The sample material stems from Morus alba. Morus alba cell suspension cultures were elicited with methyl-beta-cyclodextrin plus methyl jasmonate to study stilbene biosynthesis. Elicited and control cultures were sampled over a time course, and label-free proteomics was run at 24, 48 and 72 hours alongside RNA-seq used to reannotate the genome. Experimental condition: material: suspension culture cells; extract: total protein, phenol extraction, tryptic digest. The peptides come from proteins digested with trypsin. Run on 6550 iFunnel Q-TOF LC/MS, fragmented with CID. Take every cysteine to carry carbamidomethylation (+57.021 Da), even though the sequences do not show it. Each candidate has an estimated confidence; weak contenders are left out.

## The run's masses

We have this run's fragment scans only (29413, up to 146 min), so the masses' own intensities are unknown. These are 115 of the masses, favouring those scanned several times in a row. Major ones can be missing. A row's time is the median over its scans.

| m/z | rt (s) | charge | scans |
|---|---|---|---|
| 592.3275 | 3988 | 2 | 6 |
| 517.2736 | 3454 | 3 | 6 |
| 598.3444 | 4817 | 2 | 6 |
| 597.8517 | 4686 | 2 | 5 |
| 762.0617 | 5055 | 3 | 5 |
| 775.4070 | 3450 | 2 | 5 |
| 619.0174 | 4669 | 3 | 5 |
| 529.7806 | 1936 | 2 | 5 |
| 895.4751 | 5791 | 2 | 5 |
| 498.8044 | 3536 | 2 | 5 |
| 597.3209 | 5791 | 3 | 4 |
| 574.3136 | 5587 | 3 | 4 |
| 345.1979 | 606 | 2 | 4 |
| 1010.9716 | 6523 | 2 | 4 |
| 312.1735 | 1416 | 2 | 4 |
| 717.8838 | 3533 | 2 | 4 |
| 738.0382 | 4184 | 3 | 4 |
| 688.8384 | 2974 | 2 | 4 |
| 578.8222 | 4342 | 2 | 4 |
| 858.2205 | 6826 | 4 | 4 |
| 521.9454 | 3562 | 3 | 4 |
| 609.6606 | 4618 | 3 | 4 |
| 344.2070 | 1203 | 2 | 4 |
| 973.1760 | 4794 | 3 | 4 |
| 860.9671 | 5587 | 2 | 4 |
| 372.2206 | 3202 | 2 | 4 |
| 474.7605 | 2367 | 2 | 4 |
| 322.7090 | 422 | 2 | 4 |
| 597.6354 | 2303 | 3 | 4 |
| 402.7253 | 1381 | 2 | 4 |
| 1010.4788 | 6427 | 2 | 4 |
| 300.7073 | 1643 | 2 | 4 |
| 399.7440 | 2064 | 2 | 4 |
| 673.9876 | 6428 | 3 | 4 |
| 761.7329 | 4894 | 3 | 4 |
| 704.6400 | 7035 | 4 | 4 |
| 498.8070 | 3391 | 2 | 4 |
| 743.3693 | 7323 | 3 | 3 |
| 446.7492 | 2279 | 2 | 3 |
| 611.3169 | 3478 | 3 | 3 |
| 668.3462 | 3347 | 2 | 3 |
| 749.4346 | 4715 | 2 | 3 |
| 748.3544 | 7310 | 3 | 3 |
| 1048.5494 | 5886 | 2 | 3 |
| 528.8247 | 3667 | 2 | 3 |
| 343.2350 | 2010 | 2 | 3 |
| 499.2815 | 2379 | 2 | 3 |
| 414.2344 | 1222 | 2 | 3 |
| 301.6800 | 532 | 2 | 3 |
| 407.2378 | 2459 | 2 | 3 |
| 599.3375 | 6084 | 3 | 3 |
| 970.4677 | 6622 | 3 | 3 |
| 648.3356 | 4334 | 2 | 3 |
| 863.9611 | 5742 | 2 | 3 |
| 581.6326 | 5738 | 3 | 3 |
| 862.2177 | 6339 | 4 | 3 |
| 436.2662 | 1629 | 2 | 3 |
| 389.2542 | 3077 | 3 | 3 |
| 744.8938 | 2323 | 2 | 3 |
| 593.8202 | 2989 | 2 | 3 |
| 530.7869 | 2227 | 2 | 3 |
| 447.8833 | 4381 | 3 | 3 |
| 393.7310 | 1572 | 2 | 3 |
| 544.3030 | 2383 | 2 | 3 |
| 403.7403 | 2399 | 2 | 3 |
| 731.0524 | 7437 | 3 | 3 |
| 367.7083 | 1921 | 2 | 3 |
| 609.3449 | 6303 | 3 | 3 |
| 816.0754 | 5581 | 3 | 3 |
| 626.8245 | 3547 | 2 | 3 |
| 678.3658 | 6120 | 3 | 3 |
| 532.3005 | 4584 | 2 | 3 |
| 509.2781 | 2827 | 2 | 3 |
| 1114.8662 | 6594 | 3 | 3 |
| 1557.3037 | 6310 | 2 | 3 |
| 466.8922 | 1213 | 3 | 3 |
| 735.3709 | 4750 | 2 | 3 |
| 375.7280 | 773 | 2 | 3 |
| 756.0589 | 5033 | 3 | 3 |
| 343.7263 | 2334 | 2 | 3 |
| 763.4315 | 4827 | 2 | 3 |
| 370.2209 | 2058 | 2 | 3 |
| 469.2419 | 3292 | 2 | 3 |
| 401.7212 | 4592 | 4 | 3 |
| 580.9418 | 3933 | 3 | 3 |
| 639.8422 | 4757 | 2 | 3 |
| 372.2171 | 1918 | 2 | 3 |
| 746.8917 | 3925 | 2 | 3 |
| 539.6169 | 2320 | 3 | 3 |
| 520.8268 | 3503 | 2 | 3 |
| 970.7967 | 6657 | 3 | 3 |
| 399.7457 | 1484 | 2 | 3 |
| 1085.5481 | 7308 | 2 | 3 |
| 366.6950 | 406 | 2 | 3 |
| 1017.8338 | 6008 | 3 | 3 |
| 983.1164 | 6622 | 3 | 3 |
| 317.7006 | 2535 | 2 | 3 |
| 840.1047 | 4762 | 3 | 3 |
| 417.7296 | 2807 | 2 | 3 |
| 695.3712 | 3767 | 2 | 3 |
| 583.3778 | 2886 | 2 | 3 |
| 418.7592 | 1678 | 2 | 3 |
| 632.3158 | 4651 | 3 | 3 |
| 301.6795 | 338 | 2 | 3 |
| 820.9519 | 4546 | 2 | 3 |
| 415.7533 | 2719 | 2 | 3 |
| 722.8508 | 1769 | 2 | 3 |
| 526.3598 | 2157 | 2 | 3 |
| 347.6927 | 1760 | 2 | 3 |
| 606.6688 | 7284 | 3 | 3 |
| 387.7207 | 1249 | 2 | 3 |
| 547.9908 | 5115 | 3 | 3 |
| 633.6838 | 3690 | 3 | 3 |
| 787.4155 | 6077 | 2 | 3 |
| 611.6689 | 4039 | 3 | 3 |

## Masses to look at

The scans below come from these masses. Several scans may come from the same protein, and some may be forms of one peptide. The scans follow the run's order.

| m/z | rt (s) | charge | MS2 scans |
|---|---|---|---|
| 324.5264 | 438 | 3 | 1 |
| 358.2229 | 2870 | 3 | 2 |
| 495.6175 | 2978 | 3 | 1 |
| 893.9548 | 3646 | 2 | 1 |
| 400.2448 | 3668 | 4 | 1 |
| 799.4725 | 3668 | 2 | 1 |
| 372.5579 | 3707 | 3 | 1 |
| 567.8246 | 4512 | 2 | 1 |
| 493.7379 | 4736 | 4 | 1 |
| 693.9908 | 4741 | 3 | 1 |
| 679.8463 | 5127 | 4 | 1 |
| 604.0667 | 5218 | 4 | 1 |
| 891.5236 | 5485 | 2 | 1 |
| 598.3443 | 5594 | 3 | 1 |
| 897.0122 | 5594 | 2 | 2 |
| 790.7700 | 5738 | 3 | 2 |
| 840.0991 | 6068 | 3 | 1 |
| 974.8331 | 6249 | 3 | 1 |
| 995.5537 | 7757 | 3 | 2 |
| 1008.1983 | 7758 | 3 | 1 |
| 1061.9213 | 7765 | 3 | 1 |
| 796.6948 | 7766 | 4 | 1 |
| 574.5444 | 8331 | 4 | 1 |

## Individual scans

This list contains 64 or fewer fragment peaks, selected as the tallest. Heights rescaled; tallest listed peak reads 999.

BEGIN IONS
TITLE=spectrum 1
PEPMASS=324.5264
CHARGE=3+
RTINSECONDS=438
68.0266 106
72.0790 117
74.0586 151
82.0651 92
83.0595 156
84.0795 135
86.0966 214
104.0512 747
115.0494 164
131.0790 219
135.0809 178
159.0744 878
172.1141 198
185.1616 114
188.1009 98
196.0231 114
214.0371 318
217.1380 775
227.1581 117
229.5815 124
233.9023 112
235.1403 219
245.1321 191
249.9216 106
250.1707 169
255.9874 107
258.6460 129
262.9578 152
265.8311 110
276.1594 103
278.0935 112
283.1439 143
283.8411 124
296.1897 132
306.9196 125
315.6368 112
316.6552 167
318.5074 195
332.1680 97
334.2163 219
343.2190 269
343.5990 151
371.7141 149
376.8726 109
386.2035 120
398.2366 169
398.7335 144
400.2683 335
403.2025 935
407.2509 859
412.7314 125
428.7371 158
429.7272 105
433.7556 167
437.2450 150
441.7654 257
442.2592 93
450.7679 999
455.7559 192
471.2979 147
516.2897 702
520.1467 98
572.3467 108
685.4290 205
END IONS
Assignments:
74.0586	Imm-T
84.0795	Imm-K-NH3
86.0966	Imm-L/I
131.0790	a_2
159.0744	b_2
334.2163	y_6-H2O^2
343.2190	y_6^2
398.2366	y_7-H2O^2
398.7335	y_7-NH3^2
400.2683	y_3
407.2509	y_7^2
441.7654	y_8-H2O^2
442.2592	y_8-NH3^2
450.7679	y_8^2
471.2979	y_4
572.3467	y_5
685.4290	y_6
Ranking:
  ASQITAKPR [likely]
  ASQLTAKPR [long shot]

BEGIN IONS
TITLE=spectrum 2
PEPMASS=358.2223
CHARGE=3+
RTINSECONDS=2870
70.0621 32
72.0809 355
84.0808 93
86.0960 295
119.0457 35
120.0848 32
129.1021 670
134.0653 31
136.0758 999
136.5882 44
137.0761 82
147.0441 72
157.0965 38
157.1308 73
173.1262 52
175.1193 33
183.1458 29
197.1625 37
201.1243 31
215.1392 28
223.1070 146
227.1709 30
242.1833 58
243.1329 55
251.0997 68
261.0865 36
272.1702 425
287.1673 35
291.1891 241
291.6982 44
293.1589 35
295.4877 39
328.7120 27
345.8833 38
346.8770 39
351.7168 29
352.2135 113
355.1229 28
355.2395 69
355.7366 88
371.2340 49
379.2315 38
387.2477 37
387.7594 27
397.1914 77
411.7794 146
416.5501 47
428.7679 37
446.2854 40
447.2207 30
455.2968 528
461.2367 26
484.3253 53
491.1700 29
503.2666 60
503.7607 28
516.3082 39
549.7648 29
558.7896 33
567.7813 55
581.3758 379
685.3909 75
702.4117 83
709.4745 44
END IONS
Assignments:
72.0809	Imm-V
84.0808	Imm-K-NH3
86.0960	Imm-L/I
136.0758	Imm-Y
136.5882	y_2^2
173.1262	int(SL-CO)
175.1193	y_1
201.1243	int(SL)
223.1070	a_2
242.1833	int(LK)
251.0997	b_2
272.1702	y_2
291.1891	y_5^2
351.7168	b_6^2
352.2135	prec-H2O^3
355.2395	y_6^2
371.2340	y_3
411.7794	y_7^2
446.2854	y_8-H2O^2
455.2968	y_8^2
484.3253	y_4
581.3758	y_5
685.3909	b_6-NH3
702.4117	b_6
709.4745	y_6
Ranking:
  YSLKPLVPR [near certain]

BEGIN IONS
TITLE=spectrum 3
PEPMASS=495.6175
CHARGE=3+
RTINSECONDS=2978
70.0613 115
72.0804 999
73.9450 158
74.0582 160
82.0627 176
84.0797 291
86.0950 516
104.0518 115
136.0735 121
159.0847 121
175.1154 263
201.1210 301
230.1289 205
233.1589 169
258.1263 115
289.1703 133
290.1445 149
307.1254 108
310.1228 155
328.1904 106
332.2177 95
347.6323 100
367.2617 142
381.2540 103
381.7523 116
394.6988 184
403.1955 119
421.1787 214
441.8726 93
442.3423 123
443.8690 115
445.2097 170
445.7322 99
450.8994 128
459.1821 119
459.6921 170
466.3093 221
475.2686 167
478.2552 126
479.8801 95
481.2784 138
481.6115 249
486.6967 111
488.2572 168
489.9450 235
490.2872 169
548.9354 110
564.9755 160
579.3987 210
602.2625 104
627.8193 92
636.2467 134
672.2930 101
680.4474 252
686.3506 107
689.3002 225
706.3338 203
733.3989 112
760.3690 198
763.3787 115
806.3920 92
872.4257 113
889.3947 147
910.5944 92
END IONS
Assignments:
72.0804	Imm-V
74.0582	Imm-T
86.0950	Imm-L/I
104.0518	Imm-M
290.1445	y_2
332.2177	b_6-NH3^2
381.2540	b_7-H2O^2
381.7523	b_7-NH3^2
403.1955	y_6^2
421.1787	y_3
445.2097	y_7-NH3^2
466.3093	b_4
489.9450	prec-NH3^3
579.3987	b_5
680.4474	b_6
689.3002	y_5-NH3
706.3338	y_5
Ranking:
  IRPVLTVNK[Carbamyl]MDR [very likely]

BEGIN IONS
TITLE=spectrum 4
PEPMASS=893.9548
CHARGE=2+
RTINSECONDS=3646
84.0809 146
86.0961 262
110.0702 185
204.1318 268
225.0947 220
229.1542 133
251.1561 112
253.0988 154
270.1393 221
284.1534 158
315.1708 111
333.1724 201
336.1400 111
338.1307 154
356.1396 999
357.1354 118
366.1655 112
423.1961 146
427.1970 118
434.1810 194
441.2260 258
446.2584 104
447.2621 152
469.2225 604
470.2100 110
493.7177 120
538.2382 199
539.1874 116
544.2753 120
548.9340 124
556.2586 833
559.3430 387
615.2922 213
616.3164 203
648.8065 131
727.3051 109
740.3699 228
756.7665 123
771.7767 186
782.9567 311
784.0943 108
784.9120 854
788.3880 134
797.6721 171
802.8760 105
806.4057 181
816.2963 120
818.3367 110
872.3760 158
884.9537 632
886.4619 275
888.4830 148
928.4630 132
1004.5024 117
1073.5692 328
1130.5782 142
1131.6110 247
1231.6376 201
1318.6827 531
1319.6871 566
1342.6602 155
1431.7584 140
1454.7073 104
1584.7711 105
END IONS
Assignments:
84.0809	Imm-K-NH3
86.0961	Imm-L/I
110.0702	Imm-H
204.1318	y_2
225.0947	int(SH)
315.1708	y_3-H2O
333.1724	y_3
338.1307	b_3-H2O
356.1396	b_3
441.2260	a_4
446.2584	y_4
469.2225	b_4
493.7177	b_11^2
538.2382	b_5-H2O
556.2586	b_5
559.3430	y_5
616.3164	y_13^2
784.9120	y_16^2
884.9537	prec-H2O^2
888.4830	y_8
1073.5692	y_11
1130.5782	y_12
1231.6376	y_13
1318.6827	y_14
1319.6871	y_14+i
1431.7584	y_15
1454.7073	b_15
Ranking:
  MSHISTGGGASLELLEGK [near certain]

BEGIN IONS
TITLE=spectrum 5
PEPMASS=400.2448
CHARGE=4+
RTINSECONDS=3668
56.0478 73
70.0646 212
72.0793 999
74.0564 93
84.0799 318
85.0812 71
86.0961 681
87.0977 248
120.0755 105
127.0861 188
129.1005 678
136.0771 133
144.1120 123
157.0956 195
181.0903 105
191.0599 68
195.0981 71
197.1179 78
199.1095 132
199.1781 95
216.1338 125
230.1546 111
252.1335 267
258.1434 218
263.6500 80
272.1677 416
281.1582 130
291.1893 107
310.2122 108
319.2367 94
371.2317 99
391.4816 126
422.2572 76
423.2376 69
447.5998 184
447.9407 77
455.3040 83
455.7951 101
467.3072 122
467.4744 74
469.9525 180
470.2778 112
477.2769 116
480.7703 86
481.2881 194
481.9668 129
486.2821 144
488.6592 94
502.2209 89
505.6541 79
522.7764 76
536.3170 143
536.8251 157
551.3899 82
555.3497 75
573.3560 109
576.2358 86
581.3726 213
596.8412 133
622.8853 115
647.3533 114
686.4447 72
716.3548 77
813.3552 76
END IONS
Assignments:
70.0646	Imm-P
72.0793	Imm-V
84.0799	Imm-K-NH3
86.0961	Imm-L/I
129.1005	a_2
136.0771	Imm-Y
157.0956	b_2
258.1434	b_3
263.6500	b_5^2
272.1677	y_2
291.1893	y_5^2
310.2122	int(PLV)
371.2317	y_3
447.5998	y_11^3
481.2881	y_12^3
536.8251	y_9^2
581.3726	y_5
Ranking:
  GVTPK[Carbamyl]YSLKPLVPR [long shot]

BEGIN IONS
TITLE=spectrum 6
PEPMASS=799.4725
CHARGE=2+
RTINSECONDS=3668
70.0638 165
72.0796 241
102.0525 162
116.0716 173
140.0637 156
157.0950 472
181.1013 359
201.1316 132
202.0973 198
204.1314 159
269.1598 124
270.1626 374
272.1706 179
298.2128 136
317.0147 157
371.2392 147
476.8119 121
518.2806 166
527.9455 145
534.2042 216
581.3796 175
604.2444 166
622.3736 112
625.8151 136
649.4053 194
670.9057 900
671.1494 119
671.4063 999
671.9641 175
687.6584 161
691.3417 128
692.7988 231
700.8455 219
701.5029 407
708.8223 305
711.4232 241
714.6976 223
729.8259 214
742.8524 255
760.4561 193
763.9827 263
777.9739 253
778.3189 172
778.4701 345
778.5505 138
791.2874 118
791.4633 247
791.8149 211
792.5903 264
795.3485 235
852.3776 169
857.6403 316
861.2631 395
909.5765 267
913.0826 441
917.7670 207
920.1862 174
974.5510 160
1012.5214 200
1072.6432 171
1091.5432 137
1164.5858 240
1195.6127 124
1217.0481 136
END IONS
Relative to scan 2, the neutral mass is about 525.29 Da heavier. Recurring here: scan 2's y_2, y_3 and y_5.
Assignments:
70.0638	Imm-P
72.0796	Imm-V
157.0950	b_2
272.1706	y_2
371.2392	y_3
581.3796	y_5
622.3736	y_10^2
670.9057	y_11^2
671.4063	y_11^2+i
909.5765	y_8
1072.6432	y_9
Ranking:
  GVTPK[Carbamyl]YSLKPLVPR [very likely]

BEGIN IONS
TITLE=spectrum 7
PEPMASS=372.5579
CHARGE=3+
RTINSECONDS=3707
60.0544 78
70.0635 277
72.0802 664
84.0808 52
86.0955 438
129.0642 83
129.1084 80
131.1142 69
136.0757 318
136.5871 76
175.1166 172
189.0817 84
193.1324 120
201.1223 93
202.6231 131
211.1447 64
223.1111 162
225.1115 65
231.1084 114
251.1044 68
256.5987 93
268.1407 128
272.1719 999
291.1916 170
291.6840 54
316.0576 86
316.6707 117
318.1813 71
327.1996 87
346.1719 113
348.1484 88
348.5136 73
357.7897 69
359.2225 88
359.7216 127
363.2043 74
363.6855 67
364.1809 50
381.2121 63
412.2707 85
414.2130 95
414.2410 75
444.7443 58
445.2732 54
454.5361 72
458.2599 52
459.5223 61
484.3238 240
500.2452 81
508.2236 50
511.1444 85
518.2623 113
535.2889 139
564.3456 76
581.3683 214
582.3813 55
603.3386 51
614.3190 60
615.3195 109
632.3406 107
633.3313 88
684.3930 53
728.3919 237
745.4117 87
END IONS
Against scan 2, the neutral mass is about 43.01 Da heavier. Recurring here: that scan's b_2, y_1, y_2, y_2^2, y_4, y_5 and y_5^2. Moved by the same mass: that scan's b_6 to 745.4117.
Assignments:
70.0635	Imm-P
72.0802	Imm-V
86.0955	Imm-L/I
136.0757	Imm-Y
136.5871	y_2^2
175.1166	y_1
201.1223	int(SL)
211.1447	int(PL)
223.1111	a_2
251.1044	b_2
268.1407	b_4^2
272.1719	y_2
291.1916	y_5^2
316.6707	b_5^2
346.1719	b_3-H2O
364.1809	b_3
414.2410	b_7-NH3^2
484.3238	y_4
518.2623	b_4-NH3
535.2889	b_4
564.3456	y_5-NH3
581.3683	y_5
614.3190	b_5-H2O
615.3195	b_5-NH3
632.3406	b_5
728.3919	b_6-NH3
745.4117	b_6
Ranking:
  YSLK[Carbamyl]PLVPR [very likely]

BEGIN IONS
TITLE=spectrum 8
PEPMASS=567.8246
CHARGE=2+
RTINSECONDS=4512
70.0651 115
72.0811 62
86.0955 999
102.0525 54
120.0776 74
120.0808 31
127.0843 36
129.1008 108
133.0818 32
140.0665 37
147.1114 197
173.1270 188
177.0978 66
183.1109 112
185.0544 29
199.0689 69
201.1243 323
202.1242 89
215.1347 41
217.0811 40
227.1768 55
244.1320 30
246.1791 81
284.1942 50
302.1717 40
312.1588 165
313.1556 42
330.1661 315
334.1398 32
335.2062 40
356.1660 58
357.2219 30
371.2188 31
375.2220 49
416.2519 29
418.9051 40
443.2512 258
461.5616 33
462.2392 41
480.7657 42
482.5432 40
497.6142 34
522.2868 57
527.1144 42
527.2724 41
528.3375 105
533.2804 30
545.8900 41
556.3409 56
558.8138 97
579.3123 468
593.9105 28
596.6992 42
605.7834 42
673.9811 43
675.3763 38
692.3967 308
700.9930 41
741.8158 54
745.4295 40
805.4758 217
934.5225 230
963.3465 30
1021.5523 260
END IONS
Assignments:
72.0811	Imm-V
86.0955	Imm-L/I
120.0808	Imm-F
129.1008	y_1-H2O
147.1114	y_1
173.1270	a_2
183.1109	b_2-H2O
199.0689	int(SE-H2O)
201.1243	b_2
217.0811	int(SE)
227.1768	int(LL)
246.1791	y_2
284.1942	int(LLG)
302.1717	a_3
312.1588	b_3-H2O
330.1661	b_3
334.1398	int(GFE)
375.2220	y_3
443.2512	b_4
522.2868	y_4
528.3375	a_5
556.3409	b_5
558.8138	prec-H2O^2
579.3123	y_5
675.3763	y_6-NH3
692.3967	y_6
805.4758	y_7
934.5225	y_8
1021.5523	y_9
Ranking:
  LSELLGFEVK [near certain]

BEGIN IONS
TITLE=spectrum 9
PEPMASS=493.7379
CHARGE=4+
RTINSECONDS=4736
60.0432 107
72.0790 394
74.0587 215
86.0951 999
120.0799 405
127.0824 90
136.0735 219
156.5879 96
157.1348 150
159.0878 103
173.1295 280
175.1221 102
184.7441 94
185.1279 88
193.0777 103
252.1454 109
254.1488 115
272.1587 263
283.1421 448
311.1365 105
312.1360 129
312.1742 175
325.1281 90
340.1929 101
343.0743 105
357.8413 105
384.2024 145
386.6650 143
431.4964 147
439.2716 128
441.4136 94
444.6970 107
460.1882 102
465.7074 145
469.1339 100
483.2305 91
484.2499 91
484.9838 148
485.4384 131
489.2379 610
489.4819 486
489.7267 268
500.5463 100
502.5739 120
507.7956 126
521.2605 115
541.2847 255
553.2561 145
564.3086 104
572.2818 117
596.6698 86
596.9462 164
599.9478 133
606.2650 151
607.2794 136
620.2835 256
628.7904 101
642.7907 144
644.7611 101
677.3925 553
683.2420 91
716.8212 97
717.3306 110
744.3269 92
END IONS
Assignments: none
Ranking: no reliable match

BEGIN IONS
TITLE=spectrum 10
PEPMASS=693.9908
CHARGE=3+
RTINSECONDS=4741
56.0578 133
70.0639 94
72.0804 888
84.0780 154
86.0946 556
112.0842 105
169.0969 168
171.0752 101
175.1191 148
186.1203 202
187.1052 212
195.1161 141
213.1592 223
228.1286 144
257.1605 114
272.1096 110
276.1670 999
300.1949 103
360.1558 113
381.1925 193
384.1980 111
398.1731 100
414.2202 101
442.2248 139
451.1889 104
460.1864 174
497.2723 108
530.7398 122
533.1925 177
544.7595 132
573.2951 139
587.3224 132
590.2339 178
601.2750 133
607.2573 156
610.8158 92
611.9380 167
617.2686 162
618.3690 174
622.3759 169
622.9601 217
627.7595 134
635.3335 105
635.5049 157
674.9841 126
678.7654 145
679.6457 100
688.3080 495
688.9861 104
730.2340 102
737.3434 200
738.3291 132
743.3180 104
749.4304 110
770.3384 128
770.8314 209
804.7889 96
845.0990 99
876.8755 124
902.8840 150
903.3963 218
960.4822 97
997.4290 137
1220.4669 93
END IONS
Assignments:
70.0639	Imm-P
72.0804	Imm-V
86.0946	Imm-L/I
175.1191	y_1
187.1052	a_2
276.1670	y_2
300.1949	a_3
442.2248	b_4
590.2339	y_5-NH3
607.2573	y_5
688.3080	prec-NH3^3
770.3384	y_13^2
876.8755	y_15^2
Ranking:
  VDLNVPLDDNLNITDDTR with a calcium ion in place of two protons (+37.947 Da) (unlocalised) [toss-up]

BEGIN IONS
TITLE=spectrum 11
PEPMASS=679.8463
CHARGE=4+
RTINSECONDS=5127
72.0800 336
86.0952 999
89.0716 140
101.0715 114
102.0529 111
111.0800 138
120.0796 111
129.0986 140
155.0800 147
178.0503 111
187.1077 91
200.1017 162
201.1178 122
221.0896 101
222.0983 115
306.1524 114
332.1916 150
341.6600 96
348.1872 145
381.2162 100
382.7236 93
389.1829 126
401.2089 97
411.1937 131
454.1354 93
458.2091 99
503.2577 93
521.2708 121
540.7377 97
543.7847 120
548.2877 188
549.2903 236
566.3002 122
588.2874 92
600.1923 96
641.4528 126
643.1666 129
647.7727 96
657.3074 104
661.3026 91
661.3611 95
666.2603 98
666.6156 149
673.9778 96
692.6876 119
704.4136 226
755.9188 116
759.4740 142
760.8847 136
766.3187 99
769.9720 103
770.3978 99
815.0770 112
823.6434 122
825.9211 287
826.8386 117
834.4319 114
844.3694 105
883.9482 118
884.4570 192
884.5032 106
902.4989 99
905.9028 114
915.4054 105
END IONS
Assignments:
72.0800	Imm-V
86.0952	Imm-L/I
101.0715	Imm-Q
200.1017	b_2
588.2874	b_6-H2O
704.4136	y_6
760.8847	y_13-H2O^2
825.9211	y_14-NH3^2
834.4319	y_14^2
883.9482	y_15^2
884.4570	y_15^2+i
905.9028	b_17-H2O^2
Ranking:
  AQGYSVGSSLVEEDKYDLATTLLEK [toss-up]

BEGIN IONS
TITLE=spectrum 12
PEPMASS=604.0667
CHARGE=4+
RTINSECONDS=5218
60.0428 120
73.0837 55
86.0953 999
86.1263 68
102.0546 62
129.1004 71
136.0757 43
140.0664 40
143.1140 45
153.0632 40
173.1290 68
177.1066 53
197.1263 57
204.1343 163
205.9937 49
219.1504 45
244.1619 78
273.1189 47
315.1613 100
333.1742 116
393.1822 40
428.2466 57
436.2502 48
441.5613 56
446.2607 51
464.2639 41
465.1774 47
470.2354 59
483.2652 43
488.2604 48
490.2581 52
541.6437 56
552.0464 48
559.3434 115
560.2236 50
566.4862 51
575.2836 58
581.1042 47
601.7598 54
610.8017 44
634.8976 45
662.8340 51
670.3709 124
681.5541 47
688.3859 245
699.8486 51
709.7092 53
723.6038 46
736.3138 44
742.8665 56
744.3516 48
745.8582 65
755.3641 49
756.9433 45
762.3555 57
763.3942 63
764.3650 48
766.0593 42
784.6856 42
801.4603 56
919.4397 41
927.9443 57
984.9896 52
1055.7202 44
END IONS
Assignments:
86.0953	Imm-L/I
102.0546	Imm-E
129.1004	a_2
204.1343	y_2
273.1189	int(TGGG)
315.1613	y_3-H2O
333.1742	y_3
428.2466	y_4-H2O
446.2607	y_4
559.3434	y_5
670.3709	y_6-H2O
688.3859	y_6
801.4603	y_7
919.4397	b_19-NH3^2
927.9443	b_19^2
Ranking:
  VGLADK[Carbamyl]MSHISTGGGASLELLEGK [long shot]
  [Carbamyl]-VGLADKMSHISTGGGASLELLEGK [long shot]

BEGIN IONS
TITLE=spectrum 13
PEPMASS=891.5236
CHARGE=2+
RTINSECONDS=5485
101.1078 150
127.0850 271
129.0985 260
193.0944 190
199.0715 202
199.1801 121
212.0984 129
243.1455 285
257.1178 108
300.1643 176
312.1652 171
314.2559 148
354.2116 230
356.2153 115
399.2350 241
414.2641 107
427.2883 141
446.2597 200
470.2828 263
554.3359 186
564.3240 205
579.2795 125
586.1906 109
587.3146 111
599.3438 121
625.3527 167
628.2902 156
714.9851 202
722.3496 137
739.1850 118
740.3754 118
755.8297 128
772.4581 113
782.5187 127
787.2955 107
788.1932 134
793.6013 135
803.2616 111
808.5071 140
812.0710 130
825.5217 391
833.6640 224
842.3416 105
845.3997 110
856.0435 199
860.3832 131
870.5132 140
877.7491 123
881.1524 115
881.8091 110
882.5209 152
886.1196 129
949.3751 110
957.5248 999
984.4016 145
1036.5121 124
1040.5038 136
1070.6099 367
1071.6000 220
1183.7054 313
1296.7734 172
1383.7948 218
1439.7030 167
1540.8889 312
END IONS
Assignments:
101.1078	Imm-K
243.1455	b_2
300.1643	b_3
399.2350	b_4
427.2883	int(SILL)
446.2597	y_4
599.3438	b_6
625.3527	int(PTDVVI)
825.5217	b_8
882.5209	prec-H2O^2
957.5248	y_9
1070.6099	y_10
1183.7054	y_11
1296.7734	y_12
1383.7948	y_13
Ranking:
  AK[Carbamyl]GVSILLPTDVVIADK [very likely]

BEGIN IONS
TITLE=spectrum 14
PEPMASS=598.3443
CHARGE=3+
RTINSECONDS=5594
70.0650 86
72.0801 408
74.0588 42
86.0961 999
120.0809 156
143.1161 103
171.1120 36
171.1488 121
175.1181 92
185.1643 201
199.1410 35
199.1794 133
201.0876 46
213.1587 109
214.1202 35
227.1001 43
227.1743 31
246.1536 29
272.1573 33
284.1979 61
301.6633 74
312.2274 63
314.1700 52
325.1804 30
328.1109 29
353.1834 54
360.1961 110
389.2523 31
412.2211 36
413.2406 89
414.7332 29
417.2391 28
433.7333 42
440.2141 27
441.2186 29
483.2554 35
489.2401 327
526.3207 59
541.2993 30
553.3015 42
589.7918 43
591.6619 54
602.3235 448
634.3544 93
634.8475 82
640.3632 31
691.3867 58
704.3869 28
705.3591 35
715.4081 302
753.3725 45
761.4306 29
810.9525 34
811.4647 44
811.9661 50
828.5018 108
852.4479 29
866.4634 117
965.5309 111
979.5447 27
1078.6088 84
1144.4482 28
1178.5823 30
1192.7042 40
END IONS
Assignments:
70.0650	Imm-P
72.0801	Imm-V
86.0961	Imm-L/I
143.1161	int(VA-CO)
171.1120	int(VA)
175.1181	y_1
185.1643	a_2
199.1794	int(LL-CO)
201.0876	int(AE)
213.1587	b_2
227.1001	int(PE)
227.1743	int(LL)
246.1536	y_2
284.1979	b_3
301.6633	y_5^2
314.1700	int(AEL)
360.1961	y_3
413.2406	b_4
440.2141	int(PEGGV)
489.2401	y_4
526.3207	b_5
602.3235	y_5
634.3544	y_12^2
715.4081	y_6
811.4647	y_7-NH3
828.5018	y_7
866.4634	b_9
965.5309	b_10
1078.6088	b_11
Ranking:
  LVAELPEGGVLLLENAR [near certain]

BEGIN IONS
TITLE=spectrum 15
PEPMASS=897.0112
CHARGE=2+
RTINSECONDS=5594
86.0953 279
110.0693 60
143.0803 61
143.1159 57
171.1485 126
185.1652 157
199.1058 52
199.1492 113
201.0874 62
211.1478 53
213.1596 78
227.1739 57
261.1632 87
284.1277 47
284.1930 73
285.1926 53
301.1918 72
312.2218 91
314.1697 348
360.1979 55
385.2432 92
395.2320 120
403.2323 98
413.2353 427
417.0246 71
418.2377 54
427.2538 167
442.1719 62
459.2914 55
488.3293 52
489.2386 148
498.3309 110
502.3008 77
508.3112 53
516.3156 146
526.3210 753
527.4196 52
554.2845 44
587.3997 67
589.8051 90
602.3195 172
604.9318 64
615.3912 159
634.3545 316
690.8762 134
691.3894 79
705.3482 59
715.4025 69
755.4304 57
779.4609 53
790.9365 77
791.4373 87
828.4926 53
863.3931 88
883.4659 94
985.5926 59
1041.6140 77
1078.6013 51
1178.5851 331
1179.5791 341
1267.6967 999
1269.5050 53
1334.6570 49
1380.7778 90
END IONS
Same neutral mass as scan 14, in a different charge state and at about the same time. The peaks in common include scan 14's b_5, b_11, y_3, y_4, y_5, y_6, y_7 and y_12^2.
Assignments:
86.0953	Imm-L/I
185.1652	a_2
201.0874	int(AE)
213.1596	b_2
227.1739	int(LL)
284.1930	b_3
314.1697	int(AEL)
360.1979	y_3
385.2432	a_4
395.2320	b_4-H2O
413.2353	b_4
489.2386	y_4
508.3112	b_5-H2O
526.3210	b_5
602.3195	y_5
634.3545	y_12^2
715.4025	y_6
755.4304	y_14^2
790.9365	y_15^2
791.4373	b_8-H2O
828.4926	y_7
1041.6140	y_10
1078.6013	b_11
1267.6967	y_12
1380.7778	y_13
Ranking:
  LVAELPEGGVLLLENAR [near certain]

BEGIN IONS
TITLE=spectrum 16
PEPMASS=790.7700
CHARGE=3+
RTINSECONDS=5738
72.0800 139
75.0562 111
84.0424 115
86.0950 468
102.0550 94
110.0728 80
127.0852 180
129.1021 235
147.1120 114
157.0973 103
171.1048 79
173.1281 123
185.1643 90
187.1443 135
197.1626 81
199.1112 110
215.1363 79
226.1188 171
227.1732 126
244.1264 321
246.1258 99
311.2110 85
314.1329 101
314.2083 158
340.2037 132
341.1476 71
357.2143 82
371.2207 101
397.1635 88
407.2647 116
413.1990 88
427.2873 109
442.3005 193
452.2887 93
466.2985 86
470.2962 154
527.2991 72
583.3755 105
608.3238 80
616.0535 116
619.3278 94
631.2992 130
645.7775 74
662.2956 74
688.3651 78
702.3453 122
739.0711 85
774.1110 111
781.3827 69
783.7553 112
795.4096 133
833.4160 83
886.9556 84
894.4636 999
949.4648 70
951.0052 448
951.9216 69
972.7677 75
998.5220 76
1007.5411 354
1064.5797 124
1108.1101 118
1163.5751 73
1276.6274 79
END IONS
Assignments:
72.0800	Imm-V
86.0950	Imm-L/I
129.1021	a_2
147.1120	y_1
157.0973	b_2
226.1188	b_3-H2O
227.1732	int(IL)
244.1264	b_3
314.1329	int(PTD)
314.2083	int(SIL)
357.2143	b_4
442.3005	a_5
452.2887	b_5-H2O
470.2962	b_5
583.3755	b_6
631.2992	y_6
688.3651	y_13^2
702.3453	y_7
795.4096	y_15^2
894.4636	y_17^2
951.0052	y_18^2
998.5220	y_19-H2O^2
1007.5411	y_19^2
1163.5751	y_11
Ranking:
  GVSILLPTDVVIADKFAPDANSK [near certain]

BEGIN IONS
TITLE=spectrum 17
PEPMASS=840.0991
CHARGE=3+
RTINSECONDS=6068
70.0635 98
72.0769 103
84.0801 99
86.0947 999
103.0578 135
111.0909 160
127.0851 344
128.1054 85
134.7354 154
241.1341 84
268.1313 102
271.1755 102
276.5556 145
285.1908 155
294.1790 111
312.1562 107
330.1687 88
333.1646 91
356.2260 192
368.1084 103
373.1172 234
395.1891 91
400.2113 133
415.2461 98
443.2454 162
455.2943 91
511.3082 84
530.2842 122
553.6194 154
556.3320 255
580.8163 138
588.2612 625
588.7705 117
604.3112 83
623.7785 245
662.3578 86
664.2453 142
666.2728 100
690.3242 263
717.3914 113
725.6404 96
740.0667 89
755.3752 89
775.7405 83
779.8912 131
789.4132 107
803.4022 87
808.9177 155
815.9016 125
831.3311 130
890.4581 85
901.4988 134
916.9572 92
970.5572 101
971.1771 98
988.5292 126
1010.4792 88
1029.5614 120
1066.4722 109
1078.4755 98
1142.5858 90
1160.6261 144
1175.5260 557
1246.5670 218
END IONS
Assignments:
70.0635	Imm-P
84.0801	Imm-K-NH3
86.0947	Imm-L/I
312.1562	b_3-H2O
330.1687	b_3
356.2260	int(K[Carbamyl]IA)
373.1172	int(PDC)
443.2454	b_4
455.2943	int(VK[Carbamyl]IA)
556.3320	b_5
588.2612	y_10^2
623.7785	y_11^2
690.3242	y_6
803.4022	y_7
988.5292	b_9
1078.4755	y_9
1142.5858	b_10-NH3
1175.5260	y_10
1246.5670	y_11
Ranking:
  LSELLGFEVK[Carbamyl]IAPDCIGEEVEK [toss-up]

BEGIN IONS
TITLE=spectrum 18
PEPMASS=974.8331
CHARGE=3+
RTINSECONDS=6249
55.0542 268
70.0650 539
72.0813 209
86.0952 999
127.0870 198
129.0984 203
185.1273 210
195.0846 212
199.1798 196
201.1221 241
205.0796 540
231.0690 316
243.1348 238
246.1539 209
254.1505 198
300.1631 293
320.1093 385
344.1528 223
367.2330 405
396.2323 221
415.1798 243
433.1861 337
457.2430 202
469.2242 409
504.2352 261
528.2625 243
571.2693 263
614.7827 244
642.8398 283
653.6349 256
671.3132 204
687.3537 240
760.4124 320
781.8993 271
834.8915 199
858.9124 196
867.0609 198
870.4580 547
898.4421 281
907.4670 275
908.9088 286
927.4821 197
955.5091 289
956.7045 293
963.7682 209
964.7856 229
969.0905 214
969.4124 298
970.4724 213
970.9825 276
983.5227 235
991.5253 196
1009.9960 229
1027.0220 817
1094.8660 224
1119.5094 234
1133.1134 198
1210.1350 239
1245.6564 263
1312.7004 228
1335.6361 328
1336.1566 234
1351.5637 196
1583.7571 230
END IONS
Assignments:
70.0650	Imm-P
72.0813	Imm-V
86.0952	Imm-L/I
205.0796	y_2
254.1505	int(PGV)
320.1093	y_3
367.2330	int(LPGV)
415.1798	y_4-H2O
433.1861	y_4
469.2242	b_4
504.2352	y_5
614.7827	b_13^2
870.4580	y_9
970.4724	b_19^2
970.9825	b_19^2+i
983.5227	y_10
1027.0220	b_20^2
1210.1350	b_24^2
1245.6564	b_25^2
1583.7571	b_16
Ranking:
  MSHISTGGGASLELLEGK[Carbamyl]QLPGVLALDDA [toss-up]

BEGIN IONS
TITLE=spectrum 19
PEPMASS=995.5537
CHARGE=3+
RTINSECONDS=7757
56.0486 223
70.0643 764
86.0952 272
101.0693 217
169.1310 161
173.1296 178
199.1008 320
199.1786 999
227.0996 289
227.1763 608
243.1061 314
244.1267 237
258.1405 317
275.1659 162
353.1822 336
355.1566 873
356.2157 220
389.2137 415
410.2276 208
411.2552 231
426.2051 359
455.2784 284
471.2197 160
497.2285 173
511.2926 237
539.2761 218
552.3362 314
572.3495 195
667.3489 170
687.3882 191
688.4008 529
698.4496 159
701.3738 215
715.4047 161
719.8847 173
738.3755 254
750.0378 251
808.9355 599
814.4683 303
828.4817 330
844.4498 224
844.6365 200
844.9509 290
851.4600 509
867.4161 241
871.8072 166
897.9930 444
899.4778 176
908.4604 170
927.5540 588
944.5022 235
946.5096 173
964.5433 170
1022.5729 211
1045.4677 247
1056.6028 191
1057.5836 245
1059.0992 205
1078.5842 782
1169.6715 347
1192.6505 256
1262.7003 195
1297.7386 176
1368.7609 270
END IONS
Assignments:
70.0643	Imm-P
86.0952	Imm-L/I
101.0693	Imm-Q
199.1786	a_2
227.1763	b_2
243.1061	int(NQ)
258.1405	y_2-NH3
356.2157	b_3
389.2137	y_3
511.2926	y_9^2
552.3362	b_5
687.3882	y_13-NH3^2
688.4008	y_6
715.4047	b_6
808.9355	y_15^2
828.4817	b_7
844.4498	y_16^2
844.9509	y_16^2+i
851.4600	y_7
899.4778	y_17-H2O^2
927.5540	b_8
964.5433	y_8
1056.6028	b_9
1078.5842	y_10
1169.6715	b_10
1262.7003	y_12
1297.7386	b_11
1368.7609	b_12
Ranking:
  LLEPVYLVEIQAPEQALGGIYSVLNQK [near certain]

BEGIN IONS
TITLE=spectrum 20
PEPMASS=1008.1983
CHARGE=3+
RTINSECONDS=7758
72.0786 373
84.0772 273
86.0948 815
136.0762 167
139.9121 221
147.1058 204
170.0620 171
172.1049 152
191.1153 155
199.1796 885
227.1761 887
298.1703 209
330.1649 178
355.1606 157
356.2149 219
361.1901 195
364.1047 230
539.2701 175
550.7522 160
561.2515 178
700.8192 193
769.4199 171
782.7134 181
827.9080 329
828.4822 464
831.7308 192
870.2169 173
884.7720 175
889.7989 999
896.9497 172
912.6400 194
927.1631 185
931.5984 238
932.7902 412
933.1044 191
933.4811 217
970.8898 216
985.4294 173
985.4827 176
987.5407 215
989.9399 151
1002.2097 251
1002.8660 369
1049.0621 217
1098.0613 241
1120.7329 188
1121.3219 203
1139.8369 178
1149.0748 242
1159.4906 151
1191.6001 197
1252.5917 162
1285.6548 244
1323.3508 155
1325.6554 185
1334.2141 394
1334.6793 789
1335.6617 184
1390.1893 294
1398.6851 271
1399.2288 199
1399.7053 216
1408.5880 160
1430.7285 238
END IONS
Assignments: none
Ranking: no reliable match

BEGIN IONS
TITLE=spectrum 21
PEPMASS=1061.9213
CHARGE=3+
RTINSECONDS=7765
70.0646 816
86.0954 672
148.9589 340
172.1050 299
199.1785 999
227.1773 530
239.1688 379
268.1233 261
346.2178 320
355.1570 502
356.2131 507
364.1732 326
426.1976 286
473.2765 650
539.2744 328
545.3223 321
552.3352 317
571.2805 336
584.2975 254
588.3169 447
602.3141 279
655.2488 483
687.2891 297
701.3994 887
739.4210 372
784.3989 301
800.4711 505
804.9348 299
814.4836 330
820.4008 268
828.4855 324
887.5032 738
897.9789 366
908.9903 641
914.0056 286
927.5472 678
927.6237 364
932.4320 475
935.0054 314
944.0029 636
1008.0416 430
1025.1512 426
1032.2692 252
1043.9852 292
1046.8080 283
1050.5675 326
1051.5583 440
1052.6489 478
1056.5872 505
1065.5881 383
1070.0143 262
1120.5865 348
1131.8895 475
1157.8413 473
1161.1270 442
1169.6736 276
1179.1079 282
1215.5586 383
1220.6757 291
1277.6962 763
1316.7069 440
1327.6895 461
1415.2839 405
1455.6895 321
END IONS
Against scan 19, the neutral mass is about 199.10 Da heavier. The peaks in common include that scan's b_2, b_3, b_5, b_7, b_8, b_9 and b_10. Shifted by that mass, divided by the ion's charge: scan 19's y_3 to 588.3169 (y_4 here), y_6 to 887.5032 (y_7 here), y_7 to 1050.5675 (y_8 here), y_10 to 1277.6962 (y_11 here), y_16^2 to 944.0029 (y_17^2 here).
Assignments:
70.0646	Imm-P
86.0954	Imm-L/I
199.1785	a_2
227.1773	b_2
346.2178	y_2
355.1570	int(PEQ)
356.2131	b_3
426.1976	int(QAPE)
473.2765	int(PVYL)
552.3352	b_5
588.3169	y_4
701.3994	y_5
800.4711	y_6
828.4855	b_7
887.5032	y_7
927.5472	b_8
935.0054	y_17-H2O^2
944.0029	y_17^2
1008.0416	y_18^2
1050.5675	y_8
1056.5872	b_9
1120.5865	y_20-NH3^2
1169.6736	b_10
1220.6757	y_10
1277.6962	y_11
1316.7069	y_23^2
Ranking:
  LLEPVYLVEIQAPEQALGGIYSVLNQK[Carbamyl]R [very likely]

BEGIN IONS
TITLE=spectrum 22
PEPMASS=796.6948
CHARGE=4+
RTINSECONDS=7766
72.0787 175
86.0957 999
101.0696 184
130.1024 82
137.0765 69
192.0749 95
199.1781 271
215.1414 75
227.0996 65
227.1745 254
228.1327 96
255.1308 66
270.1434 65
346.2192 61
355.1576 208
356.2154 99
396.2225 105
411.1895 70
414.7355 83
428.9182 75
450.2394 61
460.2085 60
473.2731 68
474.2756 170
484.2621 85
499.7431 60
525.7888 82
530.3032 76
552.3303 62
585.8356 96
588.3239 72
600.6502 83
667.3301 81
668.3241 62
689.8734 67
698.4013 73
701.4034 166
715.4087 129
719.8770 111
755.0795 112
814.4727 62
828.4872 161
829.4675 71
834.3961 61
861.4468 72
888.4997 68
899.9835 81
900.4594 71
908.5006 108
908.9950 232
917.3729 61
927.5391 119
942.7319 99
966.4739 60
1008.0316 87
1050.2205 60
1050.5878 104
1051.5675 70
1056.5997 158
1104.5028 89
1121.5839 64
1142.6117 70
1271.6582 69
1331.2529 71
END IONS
Same neutral mass as scan 21, at another charge and at about the same time. The peaks in common include that scan's b_7, b_8, b_9, y_2, y_4, y_5, y_8 and y_18^2.
Assignments:
72.0787	Imm-V
86.0957	Imm-L/I
101.0696	Imm-Q
199.1781	a_2
227.1745	b_2
228.1327	int(LN)
346.2192	y_2
355.1576	int(PEQ)
356.2154	b_3
473.2731	int(PVYL)
474.2756	y_3
525.7888	y_8^2
552.3303	b_5
588.3239	y_4
701.4034	y_5
715.4087	b_6
828.4872	b_7
899.9835	y_16-NH3^2
908.5006	y_16^2
908.9950	y_16^2+i
927.5391	b_8
1008.0316	y_18^2
1050.5878	y_8
1056.5997	b_9
Ranking:
  LLEPVYLVEIQAPEQALGGIYSVLNQK[Carbamyl]R [very likely]

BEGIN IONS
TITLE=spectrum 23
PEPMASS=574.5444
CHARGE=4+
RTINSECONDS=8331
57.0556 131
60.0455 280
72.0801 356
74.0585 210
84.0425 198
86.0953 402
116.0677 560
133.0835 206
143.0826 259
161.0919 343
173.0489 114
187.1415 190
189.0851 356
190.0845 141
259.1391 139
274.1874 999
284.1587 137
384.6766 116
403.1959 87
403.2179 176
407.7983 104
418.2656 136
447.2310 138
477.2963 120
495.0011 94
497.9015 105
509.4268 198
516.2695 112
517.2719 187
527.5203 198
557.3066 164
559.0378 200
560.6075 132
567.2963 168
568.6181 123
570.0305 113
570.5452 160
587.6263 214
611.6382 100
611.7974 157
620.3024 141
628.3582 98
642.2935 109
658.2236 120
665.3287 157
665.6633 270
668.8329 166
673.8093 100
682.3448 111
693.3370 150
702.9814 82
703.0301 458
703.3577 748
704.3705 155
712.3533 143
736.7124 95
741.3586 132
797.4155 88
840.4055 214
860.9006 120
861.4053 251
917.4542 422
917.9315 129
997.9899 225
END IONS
Assignments: none
Ranking: unknown

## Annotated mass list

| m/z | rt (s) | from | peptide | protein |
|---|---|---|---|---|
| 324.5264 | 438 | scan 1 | ASQITAKPR (I or L uncertain) | Elongation factor 2 (W9R0F3) |
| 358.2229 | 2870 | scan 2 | YSLKPLVPR | Phosphoglycerate kinase (W9QWX1) |
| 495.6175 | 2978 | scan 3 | IRPVLTVNK[Carbamyl]MDR | Elongation factor 2 (W9R0F3) |
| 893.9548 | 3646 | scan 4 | MSHISTGGGASLELLEGK | Phosphoglycerate kinase (W9QWX1) |
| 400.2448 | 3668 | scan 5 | GVTPK[Carbamyl]YSLKPLVPR (only a guess) | Phosphoglycerate kinase (W9QWX1), if the peptide is right |
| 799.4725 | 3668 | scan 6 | GVTPK[Carbamyl]YSLKPLVPR | Phosphoglycerate kinase (W9QWX1) |
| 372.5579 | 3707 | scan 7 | YSLK[Carbamyl]PLVPR | Phosphoglycerate kinase (W9QWX1) |
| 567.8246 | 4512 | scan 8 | LSELLGFEVK | Phosphoglycerate kinase (W9QWX1) |
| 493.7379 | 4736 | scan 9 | unassigned | - |
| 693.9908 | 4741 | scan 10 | VDLNVPLDDNLNITDDTR, carrying a calcium ion in place of two protons (+37.947 Da) at an undetermined site (only a guess) | Phosphoglycerate kinase (W9QWX1), if the peptide is right |
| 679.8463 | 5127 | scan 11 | AQGYSVGSSLVEEDKYDLATTLLEK (uncertain) | Phosphoglycerate kinase (W9QWX1), if the peptide is right |
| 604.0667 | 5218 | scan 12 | VGLADK[Carbamyl]MSHISTGGGASLELLEGK (only a guess) | Phosphoglycerate kinase (W9QWX1), if the peptide is right |
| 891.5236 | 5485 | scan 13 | AK[Carbamyl]GVSILLPTDVVIADK | Phosphoglycerate kinase (W9QWX1) |
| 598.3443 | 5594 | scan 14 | LVAELPEGGVLLLENAR | Phosphoglycerate kinase (W9QWX1) |
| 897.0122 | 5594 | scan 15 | LVAELPEGGVLLLENAR | Phosphoglycerate kinase (W9QWX1) |
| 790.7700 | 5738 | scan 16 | GVSILLPTDVVIADKFAPDANSK | Phosphoglycerate kinase (W9QWX1) |
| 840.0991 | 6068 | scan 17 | LSELLGFEVK[Carbamyl]IAPDCIGEEVEK (only a guess) | Phosphoglycerate kinase (W9QWX1), if the peptide is right |
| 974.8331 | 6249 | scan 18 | MSHISTGGGASLELLEGK[Carbamyl]QLPGVLALDDA (only a guess) | Phosphoglycerate kinase (W9QWX1), if the peptide is right |
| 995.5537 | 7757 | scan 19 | LLEPVYLVEIQAPEQALGGIYSVLNQK | Elongation factor 2 (W9R0F3) |
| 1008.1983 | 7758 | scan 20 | unassigned | - |
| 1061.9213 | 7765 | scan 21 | LLEPVYLVEIQAPEQALGGIYSVLNQK[Carbamyl]R | Elongation factor 2 (W9R0F3) |
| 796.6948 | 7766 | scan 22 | LLEPVYLVEIQAPEQALGGIYSVLNQK[Carbamyl]R | Elongation factor 2 (W9R0F3) |
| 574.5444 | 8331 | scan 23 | unassigned | - |

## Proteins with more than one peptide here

- Scans 1, 3, 19, 21 and 22: 4 peptides of Elongation factor 2 (L484_016271, W9R0F3, Morus notabilis). These scans cover residues 189-200 and 754-790 of its 881 residues.
- Scans 2, 4, 6, 7, 8, 13, 14, 15 and 16: 7 peptides of Phosphoglycerate kinase (L484_003013, W9QWX1, Morus notabilis). These scans cover residues 70-93, 106-122, 260-284 and 373-390 of its 401 residues. Scans 5, 10, 11, 12, 17 and 18 may belong here too.